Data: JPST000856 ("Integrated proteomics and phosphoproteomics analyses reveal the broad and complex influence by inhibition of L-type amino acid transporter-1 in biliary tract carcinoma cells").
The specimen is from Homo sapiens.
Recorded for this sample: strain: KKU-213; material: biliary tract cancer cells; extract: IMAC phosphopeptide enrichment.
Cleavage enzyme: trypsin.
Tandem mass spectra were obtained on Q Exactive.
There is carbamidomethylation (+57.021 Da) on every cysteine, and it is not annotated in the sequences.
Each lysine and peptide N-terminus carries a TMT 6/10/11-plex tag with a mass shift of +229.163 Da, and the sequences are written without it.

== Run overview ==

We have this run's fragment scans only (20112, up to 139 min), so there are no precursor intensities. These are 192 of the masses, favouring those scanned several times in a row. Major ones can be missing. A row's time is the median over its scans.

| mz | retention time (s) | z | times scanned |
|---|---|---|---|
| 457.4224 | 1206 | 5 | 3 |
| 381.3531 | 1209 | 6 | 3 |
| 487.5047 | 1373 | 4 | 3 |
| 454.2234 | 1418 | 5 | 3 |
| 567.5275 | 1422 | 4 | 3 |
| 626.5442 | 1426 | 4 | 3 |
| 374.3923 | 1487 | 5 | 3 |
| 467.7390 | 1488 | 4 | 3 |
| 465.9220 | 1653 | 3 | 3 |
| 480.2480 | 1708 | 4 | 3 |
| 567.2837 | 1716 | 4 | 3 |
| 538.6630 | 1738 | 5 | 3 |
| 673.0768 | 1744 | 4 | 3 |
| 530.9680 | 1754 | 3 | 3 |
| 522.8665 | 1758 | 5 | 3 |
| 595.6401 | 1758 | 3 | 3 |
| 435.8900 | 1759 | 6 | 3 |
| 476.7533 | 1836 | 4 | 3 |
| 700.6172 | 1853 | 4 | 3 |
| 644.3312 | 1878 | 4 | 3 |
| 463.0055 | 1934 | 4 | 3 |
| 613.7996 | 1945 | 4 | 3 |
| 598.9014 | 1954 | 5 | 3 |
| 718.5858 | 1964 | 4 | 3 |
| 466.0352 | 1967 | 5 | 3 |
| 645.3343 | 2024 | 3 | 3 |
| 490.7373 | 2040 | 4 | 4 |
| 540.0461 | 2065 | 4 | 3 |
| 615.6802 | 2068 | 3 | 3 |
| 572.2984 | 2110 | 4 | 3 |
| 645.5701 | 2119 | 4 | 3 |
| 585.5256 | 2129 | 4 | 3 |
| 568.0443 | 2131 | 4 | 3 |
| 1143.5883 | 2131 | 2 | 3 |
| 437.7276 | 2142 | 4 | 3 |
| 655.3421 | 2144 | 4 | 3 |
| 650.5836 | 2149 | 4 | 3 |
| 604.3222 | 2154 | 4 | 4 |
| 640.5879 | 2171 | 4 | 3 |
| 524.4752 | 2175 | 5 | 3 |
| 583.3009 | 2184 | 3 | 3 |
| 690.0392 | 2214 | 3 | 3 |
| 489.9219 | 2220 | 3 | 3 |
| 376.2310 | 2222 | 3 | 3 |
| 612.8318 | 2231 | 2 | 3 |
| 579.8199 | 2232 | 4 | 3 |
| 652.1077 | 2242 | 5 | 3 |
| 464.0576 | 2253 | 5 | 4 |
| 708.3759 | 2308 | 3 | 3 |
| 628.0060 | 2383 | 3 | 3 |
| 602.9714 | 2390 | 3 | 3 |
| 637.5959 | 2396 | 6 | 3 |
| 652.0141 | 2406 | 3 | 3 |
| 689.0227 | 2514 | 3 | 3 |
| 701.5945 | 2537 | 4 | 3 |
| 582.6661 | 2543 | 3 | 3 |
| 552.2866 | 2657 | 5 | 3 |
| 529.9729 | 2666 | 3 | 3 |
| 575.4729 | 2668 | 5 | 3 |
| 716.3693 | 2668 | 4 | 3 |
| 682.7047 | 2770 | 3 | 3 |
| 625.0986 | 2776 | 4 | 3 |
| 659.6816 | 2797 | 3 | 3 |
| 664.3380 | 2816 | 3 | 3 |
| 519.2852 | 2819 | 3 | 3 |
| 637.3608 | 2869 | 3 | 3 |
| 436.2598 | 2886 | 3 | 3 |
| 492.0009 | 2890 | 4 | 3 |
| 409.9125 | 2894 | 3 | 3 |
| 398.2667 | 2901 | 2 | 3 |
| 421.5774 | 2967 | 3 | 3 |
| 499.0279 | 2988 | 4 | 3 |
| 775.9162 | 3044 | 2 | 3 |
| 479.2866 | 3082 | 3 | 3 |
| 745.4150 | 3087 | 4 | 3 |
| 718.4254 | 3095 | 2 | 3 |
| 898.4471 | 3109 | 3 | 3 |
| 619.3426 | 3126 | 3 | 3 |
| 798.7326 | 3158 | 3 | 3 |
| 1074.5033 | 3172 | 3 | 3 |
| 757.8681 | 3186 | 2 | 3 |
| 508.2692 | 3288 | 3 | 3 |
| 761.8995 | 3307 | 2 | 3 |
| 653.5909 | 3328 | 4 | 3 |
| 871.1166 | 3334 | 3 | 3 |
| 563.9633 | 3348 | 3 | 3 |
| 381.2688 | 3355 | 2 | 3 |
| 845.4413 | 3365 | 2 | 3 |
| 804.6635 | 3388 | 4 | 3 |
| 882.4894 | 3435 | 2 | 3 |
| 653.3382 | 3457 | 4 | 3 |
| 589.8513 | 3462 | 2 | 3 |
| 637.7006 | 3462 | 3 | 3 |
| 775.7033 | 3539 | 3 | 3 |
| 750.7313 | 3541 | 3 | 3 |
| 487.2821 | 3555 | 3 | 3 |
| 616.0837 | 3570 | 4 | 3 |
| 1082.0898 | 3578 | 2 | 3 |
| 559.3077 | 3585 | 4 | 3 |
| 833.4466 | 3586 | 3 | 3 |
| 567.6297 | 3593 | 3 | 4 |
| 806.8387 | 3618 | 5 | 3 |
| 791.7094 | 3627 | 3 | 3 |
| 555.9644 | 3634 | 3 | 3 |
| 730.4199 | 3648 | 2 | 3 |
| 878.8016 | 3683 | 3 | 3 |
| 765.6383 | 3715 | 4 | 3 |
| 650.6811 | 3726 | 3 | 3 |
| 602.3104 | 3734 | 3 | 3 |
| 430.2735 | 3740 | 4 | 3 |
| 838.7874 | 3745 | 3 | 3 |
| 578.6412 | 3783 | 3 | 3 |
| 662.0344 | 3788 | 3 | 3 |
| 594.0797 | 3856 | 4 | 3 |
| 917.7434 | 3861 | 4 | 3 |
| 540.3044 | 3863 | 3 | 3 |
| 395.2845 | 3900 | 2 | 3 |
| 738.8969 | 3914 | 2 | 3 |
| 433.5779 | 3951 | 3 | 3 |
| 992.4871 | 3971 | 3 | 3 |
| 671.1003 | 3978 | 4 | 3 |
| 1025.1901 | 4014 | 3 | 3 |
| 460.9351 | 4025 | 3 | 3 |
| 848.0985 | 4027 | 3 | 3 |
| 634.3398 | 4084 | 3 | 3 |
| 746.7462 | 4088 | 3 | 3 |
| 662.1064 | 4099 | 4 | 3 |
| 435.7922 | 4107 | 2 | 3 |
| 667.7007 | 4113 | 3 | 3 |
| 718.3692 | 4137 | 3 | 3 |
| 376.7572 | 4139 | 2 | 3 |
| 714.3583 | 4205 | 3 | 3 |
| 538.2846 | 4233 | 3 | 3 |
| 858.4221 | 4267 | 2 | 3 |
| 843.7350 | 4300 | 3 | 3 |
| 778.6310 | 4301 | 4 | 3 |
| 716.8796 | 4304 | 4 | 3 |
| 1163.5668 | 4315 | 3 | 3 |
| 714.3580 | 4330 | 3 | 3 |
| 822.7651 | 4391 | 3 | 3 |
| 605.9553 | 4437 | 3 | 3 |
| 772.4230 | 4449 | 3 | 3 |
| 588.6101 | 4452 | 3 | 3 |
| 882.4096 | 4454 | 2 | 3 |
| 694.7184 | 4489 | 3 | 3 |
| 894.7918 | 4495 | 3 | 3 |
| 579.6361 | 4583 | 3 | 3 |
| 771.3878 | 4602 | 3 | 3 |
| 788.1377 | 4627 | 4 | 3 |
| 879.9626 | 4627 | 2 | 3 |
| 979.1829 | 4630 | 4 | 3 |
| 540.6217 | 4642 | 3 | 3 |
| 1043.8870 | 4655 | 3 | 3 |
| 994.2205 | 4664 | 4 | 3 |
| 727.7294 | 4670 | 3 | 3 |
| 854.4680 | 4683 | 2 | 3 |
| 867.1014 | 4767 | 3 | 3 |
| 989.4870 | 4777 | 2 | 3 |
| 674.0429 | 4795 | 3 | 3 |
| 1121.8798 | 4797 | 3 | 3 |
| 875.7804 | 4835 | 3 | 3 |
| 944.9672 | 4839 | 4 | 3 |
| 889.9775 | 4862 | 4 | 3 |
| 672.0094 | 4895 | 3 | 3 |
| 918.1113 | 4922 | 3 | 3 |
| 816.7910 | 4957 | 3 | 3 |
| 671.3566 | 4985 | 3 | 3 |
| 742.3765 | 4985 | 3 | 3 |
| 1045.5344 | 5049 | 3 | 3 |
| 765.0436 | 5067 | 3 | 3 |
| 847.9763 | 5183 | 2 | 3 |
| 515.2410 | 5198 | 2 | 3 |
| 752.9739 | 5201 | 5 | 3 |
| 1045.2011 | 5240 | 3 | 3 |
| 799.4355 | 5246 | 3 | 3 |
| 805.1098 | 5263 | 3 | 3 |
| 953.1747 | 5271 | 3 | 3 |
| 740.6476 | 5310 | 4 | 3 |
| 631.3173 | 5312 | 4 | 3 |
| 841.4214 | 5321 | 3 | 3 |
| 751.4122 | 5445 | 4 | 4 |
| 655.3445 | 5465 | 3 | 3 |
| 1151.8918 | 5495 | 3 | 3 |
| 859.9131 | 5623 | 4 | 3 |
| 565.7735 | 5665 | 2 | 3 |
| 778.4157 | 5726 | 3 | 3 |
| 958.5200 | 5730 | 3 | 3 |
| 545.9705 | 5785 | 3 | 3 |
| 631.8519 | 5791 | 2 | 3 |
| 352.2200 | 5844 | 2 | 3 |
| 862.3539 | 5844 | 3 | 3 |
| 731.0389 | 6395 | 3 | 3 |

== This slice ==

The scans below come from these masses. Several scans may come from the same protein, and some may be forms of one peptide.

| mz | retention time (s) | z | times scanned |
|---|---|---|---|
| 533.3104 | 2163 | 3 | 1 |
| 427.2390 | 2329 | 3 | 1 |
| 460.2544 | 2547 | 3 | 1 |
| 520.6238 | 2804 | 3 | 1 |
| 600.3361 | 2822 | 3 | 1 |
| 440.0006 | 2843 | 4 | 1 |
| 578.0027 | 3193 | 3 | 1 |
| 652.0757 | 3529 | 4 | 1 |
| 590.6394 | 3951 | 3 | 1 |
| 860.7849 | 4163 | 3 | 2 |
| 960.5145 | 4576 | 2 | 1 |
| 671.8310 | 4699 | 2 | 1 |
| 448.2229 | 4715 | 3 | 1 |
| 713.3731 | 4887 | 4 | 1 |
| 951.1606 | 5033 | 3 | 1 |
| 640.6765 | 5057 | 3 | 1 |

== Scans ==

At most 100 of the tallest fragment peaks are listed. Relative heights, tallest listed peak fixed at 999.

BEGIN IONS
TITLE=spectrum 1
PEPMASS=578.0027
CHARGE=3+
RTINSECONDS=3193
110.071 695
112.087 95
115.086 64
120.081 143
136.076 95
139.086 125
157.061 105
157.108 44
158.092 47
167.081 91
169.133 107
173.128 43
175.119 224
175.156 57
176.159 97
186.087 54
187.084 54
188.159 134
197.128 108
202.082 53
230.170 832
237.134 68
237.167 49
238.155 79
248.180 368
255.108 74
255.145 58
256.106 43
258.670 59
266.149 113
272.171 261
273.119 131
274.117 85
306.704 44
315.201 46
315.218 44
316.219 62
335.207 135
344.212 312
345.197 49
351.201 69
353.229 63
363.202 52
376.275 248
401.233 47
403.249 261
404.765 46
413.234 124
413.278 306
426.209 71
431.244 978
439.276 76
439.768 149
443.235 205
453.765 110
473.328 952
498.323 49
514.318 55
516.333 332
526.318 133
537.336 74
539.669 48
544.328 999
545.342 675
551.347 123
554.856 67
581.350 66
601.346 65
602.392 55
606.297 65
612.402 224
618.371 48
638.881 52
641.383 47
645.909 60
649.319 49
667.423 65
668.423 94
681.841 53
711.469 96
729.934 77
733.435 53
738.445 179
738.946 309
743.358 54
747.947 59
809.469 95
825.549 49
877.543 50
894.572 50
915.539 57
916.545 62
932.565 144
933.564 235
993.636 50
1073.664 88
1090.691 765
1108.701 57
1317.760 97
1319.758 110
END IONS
Peptide call: NSIPVS[Phospho]PVRPK
Confidence in the match: confident, 99%
Next best: -
What each peak is:
112.087	R-NH3 immonium
169.133	int PV-CO
197.128	int PV
230.170	whole tag
237.167	y2++
306.704	y3-NH3++
315.218	y3++
316.219	a1
344.212	b1
353.229	int PVR
376.275	y1
403.249	a2
404.765	y5-NH3++
413.234	b2-H2O
413.278	y5++
431.244	b2
473.328	y2
516.333	a3
526.318	b3-H2O
544.328	b3
545.342	parent-H3PO4+++
581.350	b9-H3PO4++
602.392	y9-H3PO4++
612.402	y3-NH3
641.383	b4
645.909	y10-H3PO4++
711.469	y4-NH3
809.469	b6-H3PO4
825.549	y5
894.572	y6-H3PO4
993.636	y7-H3PO4
1090.691	y8-H3PO4

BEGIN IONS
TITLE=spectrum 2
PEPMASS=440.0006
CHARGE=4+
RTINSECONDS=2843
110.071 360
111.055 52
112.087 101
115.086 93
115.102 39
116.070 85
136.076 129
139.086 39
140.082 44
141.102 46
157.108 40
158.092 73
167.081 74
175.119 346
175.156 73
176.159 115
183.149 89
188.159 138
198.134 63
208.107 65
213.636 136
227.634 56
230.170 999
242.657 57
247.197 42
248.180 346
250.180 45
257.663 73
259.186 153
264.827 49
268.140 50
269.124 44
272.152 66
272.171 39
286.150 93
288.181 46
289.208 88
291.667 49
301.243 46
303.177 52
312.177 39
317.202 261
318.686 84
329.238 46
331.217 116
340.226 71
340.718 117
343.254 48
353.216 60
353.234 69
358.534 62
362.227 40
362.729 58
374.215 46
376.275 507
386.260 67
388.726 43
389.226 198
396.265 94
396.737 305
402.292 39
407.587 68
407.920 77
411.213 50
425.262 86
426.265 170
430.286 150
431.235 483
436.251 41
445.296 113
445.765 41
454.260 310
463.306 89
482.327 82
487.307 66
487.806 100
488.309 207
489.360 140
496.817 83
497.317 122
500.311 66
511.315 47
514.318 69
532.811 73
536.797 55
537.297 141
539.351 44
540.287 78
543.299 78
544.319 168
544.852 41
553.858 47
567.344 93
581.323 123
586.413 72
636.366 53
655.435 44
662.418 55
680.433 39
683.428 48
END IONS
Peptide call: TVHRS[Phospho]PLLLGAQR
Confidence in the match: confident, 99%
Next best: -
What each peak is:
110.071	H immonium
112.087	R-NH3 immonium
157.108	y1-H2O
158.092	y1-NH3
175.119	y1
230.170	whole tag
286.150	y2-NH3
303.177	y2
331.217	b1
362.227	b4++
374.215	y3
396.737	b5-H3PO4++
402.292	a2
430.286	b2
431.235	y4
539.351	a3
544.319	y5
567.344	b3

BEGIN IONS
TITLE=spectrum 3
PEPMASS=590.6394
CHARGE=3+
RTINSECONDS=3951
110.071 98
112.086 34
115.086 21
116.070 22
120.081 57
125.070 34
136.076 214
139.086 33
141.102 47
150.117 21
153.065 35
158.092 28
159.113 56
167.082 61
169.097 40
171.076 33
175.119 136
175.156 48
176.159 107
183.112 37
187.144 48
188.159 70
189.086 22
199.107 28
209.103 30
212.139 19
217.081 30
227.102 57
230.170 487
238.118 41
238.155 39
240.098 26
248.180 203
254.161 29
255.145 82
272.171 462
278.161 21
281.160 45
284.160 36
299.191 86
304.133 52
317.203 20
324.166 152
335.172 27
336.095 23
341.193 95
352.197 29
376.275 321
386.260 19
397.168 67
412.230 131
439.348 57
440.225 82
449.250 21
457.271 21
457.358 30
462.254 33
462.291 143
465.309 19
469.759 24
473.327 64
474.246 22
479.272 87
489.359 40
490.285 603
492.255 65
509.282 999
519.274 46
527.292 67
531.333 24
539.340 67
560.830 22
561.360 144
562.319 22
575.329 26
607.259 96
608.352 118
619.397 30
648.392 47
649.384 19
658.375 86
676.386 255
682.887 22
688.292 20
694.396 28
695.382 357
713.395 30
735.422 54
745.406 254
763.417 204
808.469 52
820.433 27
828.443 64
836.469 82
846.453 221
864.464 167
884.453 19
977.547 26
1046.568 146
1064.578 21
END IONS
Peptide call: PYVSSTLSVPAS[Phospho]PR
Confidence in the match: confident, 99%
Next best: -
What each peak is:
112.086	R-NH3 immonium
136.076	Y immonium
141.102	int PA-CO
158.092	y1-NH3
169.097	int PA
171.076	int ST-H2O
175.119	y1
189.086	int ST
230.170	whole tag
254.161	y2-H2O
255.145	y2-NH3
272.171	y2
284.160	int SVP
304.133	y5++
336.095	int PAS[Phospho]
341.193	y3-H3PO4
412.230	y4-H3PO4
462.291	a2
490.285	b2
509.282	y5-H3PO4
561.360	a3
607.259	y5
608.352	y6-H3PO4
648.392	a4
658.375	b4-H2O
676.386	b4
695.382	y7-H3PO4
735.422	a5
745.406	b5-H2O
763.417	b5
808.469	y8-H3PO4
836.469	a6
846.453	b6-H2O
864.464	b6
977.547	b7
1046.568	b8-H2O
1064.578	b8

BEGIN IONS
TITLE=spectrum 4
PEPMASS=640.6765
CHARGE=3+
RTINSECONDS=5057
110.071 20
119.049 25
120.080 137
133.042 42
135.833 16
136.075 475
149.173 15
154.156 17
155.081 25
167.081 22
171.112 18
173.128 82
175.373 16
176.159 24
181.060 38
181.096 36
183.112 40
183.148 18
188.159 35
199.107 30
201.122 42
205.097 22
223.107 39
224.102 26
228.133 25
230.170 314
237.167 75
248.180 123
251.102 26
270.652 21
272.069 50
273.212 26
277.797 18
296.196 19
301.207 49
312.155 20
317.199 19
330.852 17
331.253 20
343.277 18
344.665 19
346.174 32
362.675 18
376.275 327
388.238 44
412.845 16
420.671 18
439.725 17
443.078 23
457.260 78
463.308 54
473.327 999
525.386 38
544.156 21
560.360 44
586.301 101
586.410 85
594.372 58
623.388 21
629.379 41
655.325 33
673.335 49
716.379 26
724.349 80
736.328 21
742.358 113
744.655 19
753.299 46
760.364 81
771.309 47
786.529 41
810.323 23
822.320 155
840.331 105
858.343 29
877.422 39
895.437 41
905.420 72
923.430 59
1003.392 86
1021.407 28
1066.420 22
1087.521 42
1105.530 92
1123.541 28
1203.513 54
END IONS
Peptide call: ASS[Phospho]ESSYLSILPK
Confidence in the match: probable, 95%
Next best: -
What each peak is:
136.075	Y immonium
173.128	int LS-CO
183.112	int LS-H2O
201.122	int LS
223.107	int SY-CO
230.170	whole tag
237.167	y2++
251.102	int SY
273.212	a1
301.207	b1
376.275	y1
388.238	b2
457.260	b3-H3PO4
473.327	y2
586.301	b4-H3PO4
586.410	y3
673.335	b5-H3PO4
753.299	b5-H2O
760.364	b6-H3PO4
771.309	b5
786.529	y5
840.331	b6-H2O
858.343	b6
923.430	b7-H3PO4
1003.392	b7-H2O
1021.407	b7
1123.541	b9-H3PO4
1203.513	b9-H2O

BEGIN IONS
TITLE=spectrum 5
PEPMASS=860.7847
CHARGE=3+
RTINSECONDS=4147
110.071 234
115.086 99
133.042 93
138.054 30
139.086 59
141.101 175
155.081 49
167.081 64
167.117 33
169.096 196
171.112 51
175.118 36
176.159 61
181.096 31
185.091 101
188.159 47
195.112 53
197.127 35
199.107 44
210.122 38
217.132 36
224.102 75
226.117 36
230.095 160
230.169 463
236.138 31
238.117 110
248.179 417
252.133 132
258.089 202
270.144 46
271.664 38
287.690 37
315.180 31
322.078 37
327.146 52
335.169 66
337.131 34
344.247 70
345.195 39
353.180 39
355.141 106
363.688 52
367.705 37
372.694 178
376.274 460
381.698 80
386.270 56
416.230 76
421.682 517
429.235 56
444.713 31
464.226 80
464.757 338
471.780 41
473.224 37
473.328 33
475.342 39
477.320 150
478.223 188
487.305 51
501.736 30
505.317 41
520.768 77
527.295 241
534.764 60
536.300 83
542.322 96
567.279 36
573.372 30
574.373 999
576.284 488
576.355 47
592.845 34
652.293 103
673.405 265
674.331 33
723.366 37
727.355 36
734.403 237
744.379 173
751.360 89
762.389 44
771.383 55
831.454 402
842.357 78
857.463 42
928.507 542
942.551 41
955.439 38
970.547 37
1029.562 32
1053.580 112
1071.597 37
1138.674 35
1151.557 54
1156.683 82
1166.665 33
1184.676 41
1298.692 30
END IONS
Peptide call: RSS[Phospho]SDLITLPATTPPCPTK
Confidence in the match: possible, 55%
Next best: RS[Phospho]SSDLITLPATTPPCPTK, possible, 40%; RSSS[Phospho]DLITLPATTPPCPTK, unlikely, 5%
What each peak is, taking the likeliest candidate:
133.042	C(cam) immonium
141.101	int PA-CO
167.117	int PP-CO
169.096	int PA
171.112	int TP-CO
181.096	int TP-H2O
195.112	int PP
199.107	int TP
230.095	int PC-CO
230.169	whole tag
252.133	int PAT-H2O
258.089	int PC
270.144	int PAT
271.664	b3-H3PO4++
287.690	y3++
315.180	b4-H3PO4++
355.141	int PPC
367.705	y4++
372.694	b5-H3PO4++
376.274	y1
386.270	b1
416.230	y5++
421.682	b5++
429.235	b6-H3PO4++
464.757	y6++
477.320	y2
478.223	b6++
534.764	b7++
536.300	b8-H3PO4++
542.322	b3-H3PO4
574.373	y3
576.284	b8-H2O++
592.845	b9-H3PO4++
734.403	y4
744.379	b5-H3PO4
831.454	y5
842.357	b5
857.463	b6-H3PO4
928.507	y6
955.439	b6
970.547	b7-H3PO4
1029.562	y7
1071.597	b8-H3PO4
1151.557	b8-H2O
1184.676	b9-H3PO4
1298.692	y10

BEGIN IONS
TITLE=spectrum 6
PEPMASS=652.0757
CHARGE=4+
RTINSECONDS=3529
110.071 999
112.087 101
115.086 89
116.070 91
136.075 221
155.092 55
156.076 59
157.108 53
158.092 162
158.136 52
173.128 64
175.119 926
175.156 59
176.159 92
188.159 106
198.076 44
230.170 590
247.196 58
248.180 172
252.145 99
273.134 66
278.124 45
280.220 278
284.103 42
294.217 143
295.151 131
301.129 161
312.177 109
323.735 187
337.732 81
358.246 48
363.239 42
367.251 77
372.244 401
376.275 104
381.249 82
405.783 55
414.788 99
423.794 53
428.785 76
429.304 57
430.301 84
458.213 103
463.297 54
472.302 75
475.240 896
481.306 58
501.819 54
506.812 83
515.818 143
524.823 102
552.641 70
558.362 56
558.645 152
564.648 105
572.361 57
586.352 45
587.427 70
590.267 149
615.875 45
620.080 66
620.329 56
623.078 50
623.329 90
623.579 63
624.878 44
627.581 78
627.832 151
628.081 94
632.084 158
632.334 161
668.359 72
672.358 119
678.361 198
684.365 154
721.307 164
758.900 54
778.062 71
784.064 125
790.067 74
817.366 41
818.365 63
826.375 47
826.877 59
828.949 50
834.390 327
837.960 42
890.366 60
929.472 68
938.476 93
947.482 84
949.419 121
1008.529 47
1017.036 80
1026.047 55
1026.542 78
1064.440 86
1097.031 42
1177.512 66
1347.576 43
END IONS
Peptide call: KSS[Phospho]ISSISGRDDLMDYHR
Confidence in the match: probable, 85%
Next best: KS[Phospho]SISSISGRDDLMDYHR, unlikely, 10%
What each peak is, taking the likeliest candidate:
110.071	H immonium
112.087	R-NH3 immonium
136.075	Y immonium
157.108	y1-H2O
158.092	y1-NH3
175.119	y1
230.170	whole tag
273.134	int YH-CO
294.217	b1++
295.151	y2-NH3
301.129	int YH
312.177	y2
337.732	b2++
372.244	b3-H3PO4++
428.785	b4-H3PO4++
458.213	y3-NH3
472.302	b5-H3PO4++
475.240	y3
515.818	b6-H3PO4++
572.361	b7-H3PO4++
587.427	b1
590.267	y4
615.875	b8-H3PO4++
627.581	parent-H3PO4++++
627.832	parent-H3PO4++++ M+1
628.081	parent-H3PO4++++ M+2
684.365	b9-H2O++
721.307	y5
817.366	y6-NH3
826.375	y14++
826.877	y14++ M+1
834.390	y6
949.419	y7
1017.036	b15-H3PO4++
1064.440	y8
1347.576	y11-NH3

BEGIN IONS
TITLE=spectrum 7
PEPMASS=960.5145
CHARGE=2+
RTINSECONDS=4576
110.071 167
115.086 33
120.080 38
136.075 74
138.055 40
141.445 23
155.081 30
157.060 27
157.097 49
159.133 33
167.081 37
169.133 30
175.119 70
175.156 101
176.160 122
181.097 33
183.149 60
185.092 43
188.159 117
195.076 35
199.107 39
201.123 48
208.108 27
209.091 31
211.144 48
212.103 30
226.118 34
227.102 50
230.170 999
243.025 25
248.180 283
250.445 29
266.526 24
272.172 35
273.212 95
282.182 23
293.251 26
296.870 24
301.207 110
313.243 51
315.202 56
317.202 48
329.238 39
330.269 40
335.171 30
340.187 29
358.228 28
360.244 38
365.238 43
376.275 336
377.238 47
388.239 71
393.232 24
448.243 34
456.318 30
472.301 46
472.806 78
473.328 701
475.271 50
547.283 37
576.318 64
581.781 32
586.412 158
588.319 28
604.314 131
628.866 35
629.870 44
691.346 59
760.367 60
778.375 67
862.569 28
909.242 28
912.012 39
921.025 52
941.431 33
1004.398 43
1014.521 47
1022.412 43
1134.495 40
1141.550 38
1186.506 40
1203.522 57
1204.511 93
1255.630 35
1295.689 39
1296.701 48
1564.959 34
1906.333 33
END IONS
Same neutral mass as scan 4, at another charge, but 8 min earlier. A modification may sit on another residue here, which would move the fragments between the two sites. Shared peaks include scan 4's b1, b2, y1, y2 and y3.
Peptide call: ASSESSY[Phospho]LSILPK
Confidence in the match: probable, 90%
Next best: -
What each peak is:
136.075	Y immonium
230.170	whole tag
273.212	a1
301.207	b1
360.244	a2
376.275	y1
388.239	b2
473.328	y2
475.271	b3
576.318	a4
586.412	y3
604.314	b4
691.346	b5
760.367	b6-H2O
778.375	b6
1134.495	b8
1203.522	b9-H2O

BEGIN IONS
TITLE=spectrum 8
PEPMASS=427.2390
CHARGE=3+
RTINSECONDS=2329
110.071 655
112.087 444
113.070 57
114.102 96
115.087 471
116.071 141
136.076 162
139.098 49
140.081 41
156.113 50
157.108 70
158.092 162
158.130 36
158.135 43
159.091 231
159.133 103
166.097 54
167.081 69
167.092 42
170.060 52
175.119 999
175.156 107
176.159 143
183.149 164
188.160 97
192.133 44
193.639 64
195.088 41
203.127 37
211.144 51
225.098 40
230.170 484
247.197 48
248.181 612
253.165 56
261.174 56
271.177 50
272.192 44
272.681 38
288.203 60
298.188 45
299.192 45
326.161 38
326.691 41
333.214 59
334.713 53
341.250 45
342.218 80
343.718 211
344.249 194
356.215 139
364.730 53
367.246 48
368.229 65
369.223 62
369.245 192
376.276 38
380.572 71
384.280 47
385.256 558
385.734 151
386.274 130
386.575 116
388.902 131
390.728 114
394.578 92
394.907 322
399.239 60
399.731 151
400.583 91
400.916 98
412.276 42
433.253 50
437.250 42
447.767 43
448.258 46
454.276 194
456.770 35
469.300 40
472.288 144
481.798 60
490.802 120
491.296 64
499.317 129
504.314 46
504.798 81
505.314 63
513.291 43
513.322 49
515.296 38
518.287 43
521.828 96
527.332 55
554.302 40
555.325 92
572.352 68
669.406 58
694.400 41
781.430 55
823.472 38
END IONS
Peptide call: RWRS[Phospho]PIR
Confidence in the match: confident, 99%
Next best: -
What each peak is:
112.087	R-NH3 immonium
157.108	y1-H2O
158.092	y1-NH3
159.091	W immonium
175.119	y1
193.639	b1++
230.170	whole tag
271.177	y2-NH3
288.203	y2
356.215	b3-NH3++
364.730	b3++
367.246	y3-H2O
368.229	y3-NH3
385.256	y3
386.274	b1
394.578	parent-H3PO4+++
399.239	b4-H3PO4++
447.767	b5-H3PO4++
454.276	y4-H3PO4
555.325	b2-NH3
572.352	b2

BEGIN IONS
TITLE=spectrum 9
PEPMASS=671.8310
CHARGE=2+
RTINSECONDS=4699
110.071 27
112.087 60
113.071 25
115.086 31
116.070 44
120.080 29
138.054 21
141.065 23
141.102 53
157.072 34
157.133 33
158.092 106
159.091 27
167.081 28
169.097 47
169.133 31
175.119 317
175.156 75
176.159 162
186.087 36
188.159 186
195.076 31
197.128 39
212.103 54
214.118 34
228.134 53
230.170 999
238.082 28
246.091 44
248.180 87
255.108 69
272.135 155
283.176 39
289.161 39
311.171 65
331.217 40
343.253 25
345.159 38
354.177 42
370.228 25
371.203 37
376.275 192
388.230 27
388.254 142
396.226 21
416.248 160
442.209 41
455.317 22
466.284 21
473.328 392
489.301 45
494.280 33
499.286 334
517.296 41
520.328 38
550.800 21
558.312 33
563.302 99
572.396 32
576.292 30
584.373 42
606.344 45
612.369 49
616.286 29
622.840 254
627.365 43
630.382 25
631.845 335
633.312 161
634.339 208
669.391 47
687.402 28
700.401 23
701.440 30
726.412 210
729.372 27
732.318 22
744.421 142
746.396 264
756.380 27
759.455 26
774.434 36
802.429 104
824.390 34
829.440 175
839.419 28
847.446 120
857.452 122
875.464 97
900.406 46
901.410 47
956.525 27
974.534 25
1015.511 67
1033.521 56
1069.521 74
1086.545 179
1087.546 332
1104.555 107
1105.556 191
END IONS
Peptide call: WT[Phospho]LGGMVNR
Confidence in the match: confident, 99%
Next best: -
What each peak is:
112.087	R-NH3 immonium
158.092	y1-NH3
159.091	W immonium
175.119	y1
228.134	int LGG
230.170	whole tag
246.091	int GGM
272.135	y2-NH3
289.161	y2
345.159	int MVN
371.203	y3-NH3
388.230	y3
388.254	a1
416.248	b1
499.286	b2-H3PO4
576.292	y5
612.369	b3-H3PO4
616.286	y6-NH3
622.840	parent-H3PO4++
633.312	y6
669.391	b4-H3PO4
726.412	b5-H3PO4
729.372	y7-NH3
746.396	y7
824.390	b5
829.440	y8-H3PO4
857.452	b6-H3PO4
956.525	b7-H3PO4

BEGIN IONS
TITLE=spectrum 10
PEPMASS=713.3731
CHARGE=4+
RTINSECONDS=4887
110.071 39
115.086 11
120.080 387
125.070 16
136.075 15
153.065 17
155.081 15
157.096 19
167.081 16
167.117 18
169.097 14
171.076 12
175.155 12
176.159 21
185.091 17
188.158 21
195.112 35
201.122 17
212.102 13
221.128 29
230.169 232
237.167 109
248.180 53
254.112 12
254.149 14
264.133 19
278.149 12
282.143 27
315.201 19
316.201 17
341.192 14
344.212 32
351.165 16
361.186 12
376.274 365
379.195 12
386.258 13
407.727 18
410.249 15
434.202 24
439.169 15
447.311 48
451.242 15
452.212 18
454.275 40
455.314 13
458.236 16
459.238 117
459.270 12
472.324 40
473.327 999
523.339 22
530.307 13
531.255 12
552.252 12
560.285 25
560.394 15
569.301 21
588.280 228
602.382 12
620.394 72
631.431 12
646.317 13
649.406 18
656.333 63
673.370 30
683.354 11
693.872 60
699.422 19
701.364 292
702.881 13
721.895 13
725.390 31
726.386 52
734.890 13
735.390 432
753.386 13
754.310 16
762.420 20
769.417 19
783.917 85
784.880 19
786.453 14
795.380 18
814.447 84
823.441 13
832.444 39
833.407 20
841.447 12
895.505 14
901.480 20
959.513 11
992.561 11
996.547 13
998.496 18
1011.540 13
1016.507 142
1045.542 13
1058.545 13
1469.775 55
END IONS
Peptide call: NDELLSDLTRT[Phospho]PPPPSSTFPK
Confidence in the match: confident, 98%
Next best: -
What each peak is:
120.080	F immonium
157.096	int PS-CO
167.081	int PS-H2O
167.117	int PP-CO
185.091	int PS
195.112	int PP
201.122	int LS
230.169	whole tag
237.167	y2++
264.133	int PPS-H2O
282.143	int PPS
344.212	b1
376.274	y1
379.195	int PPPS
439.169	int TRT[Phospho]
455.314	y2-H2O
459.238	b2
473.327	y2
552.252	int LTRT[Phospho]
560.285	a3
588.280	b3
602.382	y3-H2O
620.394	y3
673.370	a4
683.354	b4-H2O
693.872	b10++
701.364	b4
735.390	b11-H3PO4++
783.917	b12-H3PO4++
786.453	a5
814.447	b5
832.444	b13-H3PO4++
895.505	y6
901.480	b6
992.561	y7
998.496	b7-H2O
1016.507	b7
1469.775	b11-H3PO4

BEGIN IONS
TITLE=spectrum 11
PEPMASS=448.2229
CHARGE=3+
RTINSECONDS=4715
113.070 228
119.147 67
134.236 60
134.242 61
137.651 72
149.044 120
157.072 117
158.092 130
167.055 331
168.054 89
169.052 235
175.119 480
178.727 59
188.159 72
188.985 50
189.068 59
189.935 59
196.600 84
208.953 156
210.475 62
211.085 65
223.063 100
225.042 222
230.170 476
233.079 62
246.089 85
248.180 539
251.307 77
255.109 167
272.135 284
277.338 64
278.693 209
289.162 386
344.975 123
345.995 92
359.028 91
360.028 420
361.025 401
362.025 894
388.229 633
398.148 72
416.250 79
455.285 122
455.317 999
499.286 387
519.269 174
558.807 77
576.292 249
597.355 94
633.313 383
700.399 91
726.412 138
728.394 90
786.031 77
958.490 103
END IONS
Same neutral mass as scan 9, at another charge and at about the same time. Recurring here: scan 9's b1, y1, y2, y3, y5 and y6.
Peptide call: WT[Phospho]LGGMVNR
Confidence in the match: confident, 99%
Next best: -
What each peak is:
158.092	y1-NH3
175.119	y1
230.170	whole tag
246.089	int GGM
272.135	y2-NH3
289.162	y2
388.229	y3
416.250	b1
499.286	b2-H3PO4
519.269	y4
576.292	y5
633.313	y6
726.412	b5-H3PO4

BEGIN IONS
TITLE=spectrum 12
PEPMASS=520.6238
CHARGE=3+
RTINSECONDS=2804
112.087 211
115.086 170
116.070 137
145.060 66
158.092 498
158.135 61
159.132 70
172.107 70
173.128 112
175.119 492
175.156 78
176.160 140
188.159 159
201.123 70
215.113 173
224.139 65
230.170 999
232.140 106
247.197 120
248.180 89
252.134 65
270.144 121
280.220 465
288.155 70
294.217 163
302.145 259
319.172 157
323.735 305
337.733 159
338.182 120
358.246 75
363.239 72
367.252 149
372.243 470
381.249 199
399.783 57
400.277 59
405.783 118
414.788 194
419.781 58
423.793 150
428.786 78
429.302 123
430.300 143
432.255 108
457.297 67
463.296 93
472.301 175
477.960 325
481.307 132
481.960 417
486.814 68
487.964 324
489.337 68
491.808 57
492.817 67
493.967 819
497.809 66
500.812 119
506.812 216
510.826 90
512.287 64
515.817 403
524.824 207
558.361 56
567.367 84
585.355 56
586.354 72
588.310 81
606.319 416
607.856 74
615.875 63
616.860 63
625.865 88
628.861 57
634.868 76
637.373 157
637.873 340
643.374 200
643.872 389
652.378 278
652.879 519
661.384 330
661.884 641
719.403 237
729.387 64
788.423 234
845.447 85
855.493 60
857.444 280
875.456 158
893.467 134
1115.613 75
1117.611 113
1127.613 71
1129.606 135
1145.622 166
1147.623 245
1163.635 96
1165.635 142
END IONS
Compared with scan 6, this peptide measures about 1045.42 Da lighter. Recurring here: scan 6's b1++, b2++ and y1.
Peptide call: KSS[Phospho]ISSISGR
Confidence in the match: confident, 98%
Next best: -
What each peak is:
112.087	R-NH3 immonium
158.092	y1-NH3
175.119	y1
215.113	y2-NH3
230.170	whole tag
232.140	y2
270.144	int ISS-H2O
288.155	int ISS
294.217	b1++
302.145	y3-NH3
319.172	y3
337.733	b2++
372.243	b3-H3PO4++
428.786	b4-H3PO4++
432.255	y4
472.301	b5-H3PO4++
487.964	parent-H3PO4+++
512.287	b5-H2O++
515.817	b6-H3PO4++
588.310	y6-H2O
606.319	y6
615.875	b8-H3PO4++
719.403	y7
788.423	y8-H3PO4
875.456	y9-H3PO4

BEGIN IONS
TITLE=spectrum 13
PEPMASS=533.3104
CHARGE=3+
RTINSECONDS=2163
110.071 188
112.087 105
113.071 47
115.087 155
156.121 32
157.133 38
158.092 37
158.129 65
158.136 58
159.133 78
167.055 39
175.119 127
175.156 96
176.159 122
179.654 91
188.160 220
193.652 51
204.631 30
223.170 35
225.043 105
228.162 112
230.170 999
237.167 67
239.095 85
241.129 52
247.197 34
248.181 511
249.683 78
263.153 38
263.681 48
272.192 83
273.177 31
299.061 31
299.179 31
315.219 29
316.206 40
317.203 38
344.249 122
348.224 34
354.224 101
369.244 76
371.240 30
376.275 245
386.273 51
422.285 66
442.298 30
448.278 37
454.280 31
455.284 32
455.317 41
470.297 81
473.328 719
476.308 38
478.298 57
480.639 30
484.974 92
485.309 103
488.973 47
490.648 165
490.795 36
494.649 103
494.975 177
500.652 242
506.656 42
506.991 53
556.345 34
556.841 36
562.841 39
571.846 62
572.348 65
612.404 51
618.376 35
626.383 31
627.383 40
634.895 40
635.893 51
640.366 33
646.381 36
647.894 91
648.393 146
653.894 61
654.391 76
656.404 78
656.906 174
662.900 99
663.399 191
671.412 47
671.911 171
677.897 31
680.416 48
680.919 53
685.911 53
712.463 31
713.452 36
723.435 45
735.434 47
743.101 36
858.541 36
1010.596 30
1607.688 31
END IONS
Peptide call: RTS[Phospho]TLTRPK
Confidence in the match: possible, 60%
Next best: RTST[Phospho]LTRPK, unlikely, 20%; RT[Phospho]STLTRPK, unlikely, 20%
What each peak is, taking the likeliest candidate:
112.087	R-NH3 immonium
230.170	whole tag
237.167	y2++
315.219	y3++
376.275	y1
386.273	b1
422.285	y5++
455.317	y2-H2O
470.297	b2-NH3
473.328	y2
500.652	parent-H3PO4+++
556.345	b3-H3PO4
562.841	b8-H3PO4++
612.404	y3-NH3
712.463	y4-H2O
713.452	y4-NH3

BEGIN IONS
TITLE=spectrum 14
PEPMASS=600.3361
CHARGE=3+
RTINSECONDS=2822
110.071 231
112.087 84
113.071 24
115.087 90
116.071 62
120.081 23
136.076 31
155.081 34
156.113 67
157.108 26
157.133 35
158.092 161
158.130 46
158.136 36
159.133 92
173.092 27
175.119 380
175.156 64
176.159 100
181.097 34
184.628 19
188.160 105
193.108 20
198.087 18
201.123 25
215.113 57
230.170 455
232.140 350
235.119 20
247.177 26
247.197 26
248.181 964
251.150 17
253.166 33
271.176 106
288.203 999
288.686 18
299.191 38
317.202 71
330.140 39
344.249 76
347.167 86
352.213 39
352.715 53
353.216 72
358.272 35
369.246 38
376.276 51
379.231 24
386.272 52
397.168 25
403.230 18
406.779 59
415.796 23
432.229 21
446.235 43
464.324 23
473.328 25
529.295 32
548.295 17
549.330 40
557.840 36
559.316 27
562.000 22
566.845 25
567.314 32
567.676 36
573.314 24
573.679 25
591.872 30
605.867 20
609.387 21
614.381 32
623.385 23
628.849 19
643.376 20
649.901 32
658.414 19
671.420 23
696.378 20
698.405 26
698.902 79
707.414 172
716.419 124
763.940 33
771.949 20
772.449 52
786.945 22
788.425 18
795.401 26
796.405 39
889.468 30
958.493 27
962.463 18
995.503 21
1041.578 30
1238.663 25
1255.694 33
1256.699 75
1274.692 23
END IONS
Peptide call: RKS[Phospho]TSNLADLR
Confidence in the match: confident, 98%
Next best: -
What each peak is:
112.087	R-NH3 immonium
157.108	y1-H2O
158.092	y1-NH3
175.119	y1
230.170	whole tag
271.176	y2-NH3
288.203	y2
386.272	b1
403.230	y3
406.779	b3-H3PO4++
557.840	b6-H3PO4++
567.676	parent-H3PO4+++
614.381	b7-H3PO4++
649.901	b8-H3PO4++
707.414	b9-H3PO4++
788.425	y7
889.468	y8
958.493	y9-H3PO4

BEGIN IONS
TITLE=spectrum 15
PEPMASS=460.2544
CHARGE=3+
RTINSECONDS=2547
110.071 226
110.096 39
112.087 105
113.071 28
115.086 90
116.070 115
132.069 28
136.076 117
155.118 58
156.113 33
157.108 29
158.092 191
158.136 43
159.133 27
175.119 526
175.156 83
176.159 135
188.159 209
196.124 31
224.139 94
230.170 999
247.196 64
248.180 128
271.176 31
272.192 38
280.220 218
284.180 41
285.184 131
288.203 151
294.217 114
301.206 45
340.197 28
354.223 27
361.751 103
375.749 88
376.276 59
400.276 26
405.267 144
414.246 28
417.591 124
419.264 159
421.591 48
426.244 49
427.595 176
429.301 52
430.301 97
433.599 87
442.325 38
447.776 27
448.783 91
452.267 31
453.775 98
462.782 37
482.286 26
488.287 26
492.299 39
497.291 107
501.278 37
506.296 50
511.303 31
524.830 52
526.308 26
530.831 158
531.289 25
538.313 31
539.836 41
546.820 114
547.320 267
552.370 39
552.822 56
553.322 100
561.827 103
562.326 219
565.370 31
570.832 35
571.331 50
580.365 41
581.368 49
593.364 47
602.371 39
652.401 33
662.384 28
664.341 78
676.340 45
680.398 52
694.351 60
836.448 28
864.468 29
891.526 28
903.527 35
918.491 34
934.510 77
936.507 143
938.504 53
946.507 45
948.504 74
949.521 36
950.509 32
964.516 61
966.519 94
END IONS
Peptide call: KYSSS[Phospho]LR
Confidence in the match: possible, 50%
Next best: KYSS[Phospho]SLR, possible, 40%; KYS[Phospho]SSLR, unlikely, 5%
What each peak is, taking the likeliest candidate:
112.087	R-NH3 immonium
136.076	Y immonium
157.108	y1-H2O
158.092	y1-NH3
175.119	y1
230.170	whole tag
271.176	y2-NH3
288.203	y2
294.217	b1++
375.749	b2++
419.264	b3++
427.595	parent-H3PO4+++
453.775	b4-H2O++
462.782	b4++
497.291	b5-H3PO4++
531.289	y5-H3PO4
694.351	y6-H3PO4

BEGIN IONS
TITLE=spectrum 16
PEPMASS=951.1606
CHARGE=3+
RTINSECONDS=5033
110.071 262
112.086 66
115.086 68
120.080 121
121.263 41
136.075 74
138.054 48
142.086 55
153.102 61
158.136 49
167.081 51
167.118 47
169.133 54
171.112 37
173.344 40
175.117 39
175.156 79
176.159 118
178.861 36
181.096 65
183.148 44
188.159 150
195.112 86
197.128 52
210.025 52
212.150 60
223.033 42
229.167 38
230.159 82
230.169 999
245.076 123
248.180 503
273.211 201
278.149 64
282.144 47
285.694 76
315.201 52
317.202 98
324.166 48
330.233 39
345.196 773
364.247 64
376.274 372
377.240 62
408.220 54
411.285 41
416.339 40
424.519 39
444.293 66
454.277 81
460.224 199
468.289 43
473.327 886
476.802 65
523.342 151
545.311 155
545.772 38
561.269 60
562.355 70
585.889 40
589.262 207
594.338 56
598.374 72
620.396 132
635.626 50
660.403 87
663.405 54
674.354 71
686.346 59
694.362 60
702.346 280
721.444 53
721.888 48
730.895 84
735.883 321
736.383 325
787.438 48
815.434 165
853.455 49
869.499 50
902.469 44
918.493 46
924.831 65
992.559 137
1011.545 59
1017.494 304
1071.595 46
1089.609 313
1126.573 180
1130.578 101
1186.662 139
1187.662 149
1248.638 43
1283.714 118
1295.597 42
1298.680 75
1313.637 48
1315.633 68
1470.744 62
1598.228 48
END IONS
Against scan 10, this peptide measures about 1.00 Da heavier. The peaks in common include scan 10's y1, y2, y3 and y7. Shifted by that mass: scan 10's b2 to 460.224, b4 to 702.346, b5 to 815.434.
Peptide call: N[Deamidated]DELLS[Phospho]DLTRTPPPPSSTFPK
Confidence in the match: probable, 90%
Next best: -
What each peak is:
112.086	R-NH3 immonium
120.080	F immonium
230.169	whole tag
282.144	int PPS
317.202	a1
345.196	b1
376.274	y1
460.224	b2
473.327	y2
545.311	y8++
561.269	a3
589.262	b3
620.396	y3
674.354	a4
702.346	b4
721.444	y4
735.883	b11-H3PO4++
736.383	b11-H3PO4++ M+1
787.438	a5
815.434	b5
918.493	parent-H3PO4+++
992.559	y7
1071.595	y8-H2O
1089.609	y8
1186.662	y9
1187.662	y9 M+1
1283.714	y10
1470.744	b11-H3PO4

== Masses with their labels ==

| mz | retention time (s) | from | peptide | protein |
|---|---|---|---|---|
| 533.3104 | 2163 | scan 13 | RTS[Phospho]TLTRPK (site uncertain) | SH3PXD2A |
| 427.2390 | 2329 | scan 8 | RWRS[Phospho]PIR | SPATA13 |
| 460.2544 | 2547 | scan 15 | KYSSS[Phospho]LR (site uncertain) | PHLDB2 |
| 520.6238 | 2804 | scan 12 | KSS[Phospho]ISSISGR | PHLDB2 |
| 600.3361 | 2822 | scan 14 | RKS[Phospho]TSNLADLR | SPATA13 |
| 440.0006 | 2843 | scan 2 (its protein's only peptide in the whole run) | TVHRS[Phospho]PLLLGAQR | ARHGEF26 (rests on one peptide) |
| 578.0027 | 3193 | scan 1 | NSIPVS[Phospho]PVRPK | SH3PXD2A |
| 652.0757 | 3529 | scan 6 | KSS[Phospho]ISSISGRDDLMDYHR (site uncertain) | PHLDB2 |
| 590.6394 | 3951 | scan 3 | PYVSSTLSVPAS[Phospho]PR | PHLDB2 |
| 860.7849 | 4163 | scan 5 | RSS[Phospho]SDLITLPATTPPCPTK (site uncertain) | SH3PXD2A |
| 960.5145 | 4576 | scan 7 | ASSESSY[Phospho]LSILPK | PHLDB2 |
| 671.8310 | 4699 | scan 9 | WT[Phospho]LGGMVNR | SH3PXD2A |
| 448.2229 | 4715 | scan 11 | WT[Phospho]LGGMVNR | SH3PXD2A |
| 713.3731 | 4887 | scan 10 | NDELLSDLTRT[Phospho]PPPPSSTFPK | PHLDB2 |
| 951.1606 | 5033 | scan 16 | N[Deamidated]DELLS[Phospho]DLTRTPPPPSSTFPK | PHLDB2 |
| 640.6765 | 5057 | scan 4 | ASS[Phospho]ESSYLSILPK | PHLDB2 |

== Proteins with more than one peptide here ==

- Scans 1, 5, 9, 11 and 13: 4 peptides of SH3 and PX domain-containing protein 2A (SH3PXD2A, Q5TCZ1). These scans cover residues 255-263, 513-521, 817-835 and 1051-1061 of its 1133 residues.
- Scans 3, 4, 6, 7, 10, 12, 15 and 16: 6 peptides of Pleckstrin homology-like domain family B member 2 (PHLDB2, Q86SQ0). These scans cover residues 42-48, 323-336, 413-430 and 540-573 of its 1253 residues.
- Scans 8 and 14: 2 peptides of Isoform 6 of Spermatogenesis-associated protein 13 (SPATA13, Q96N96-6). These scans cover residues 268-278 and 307-313 of its 1277 residues.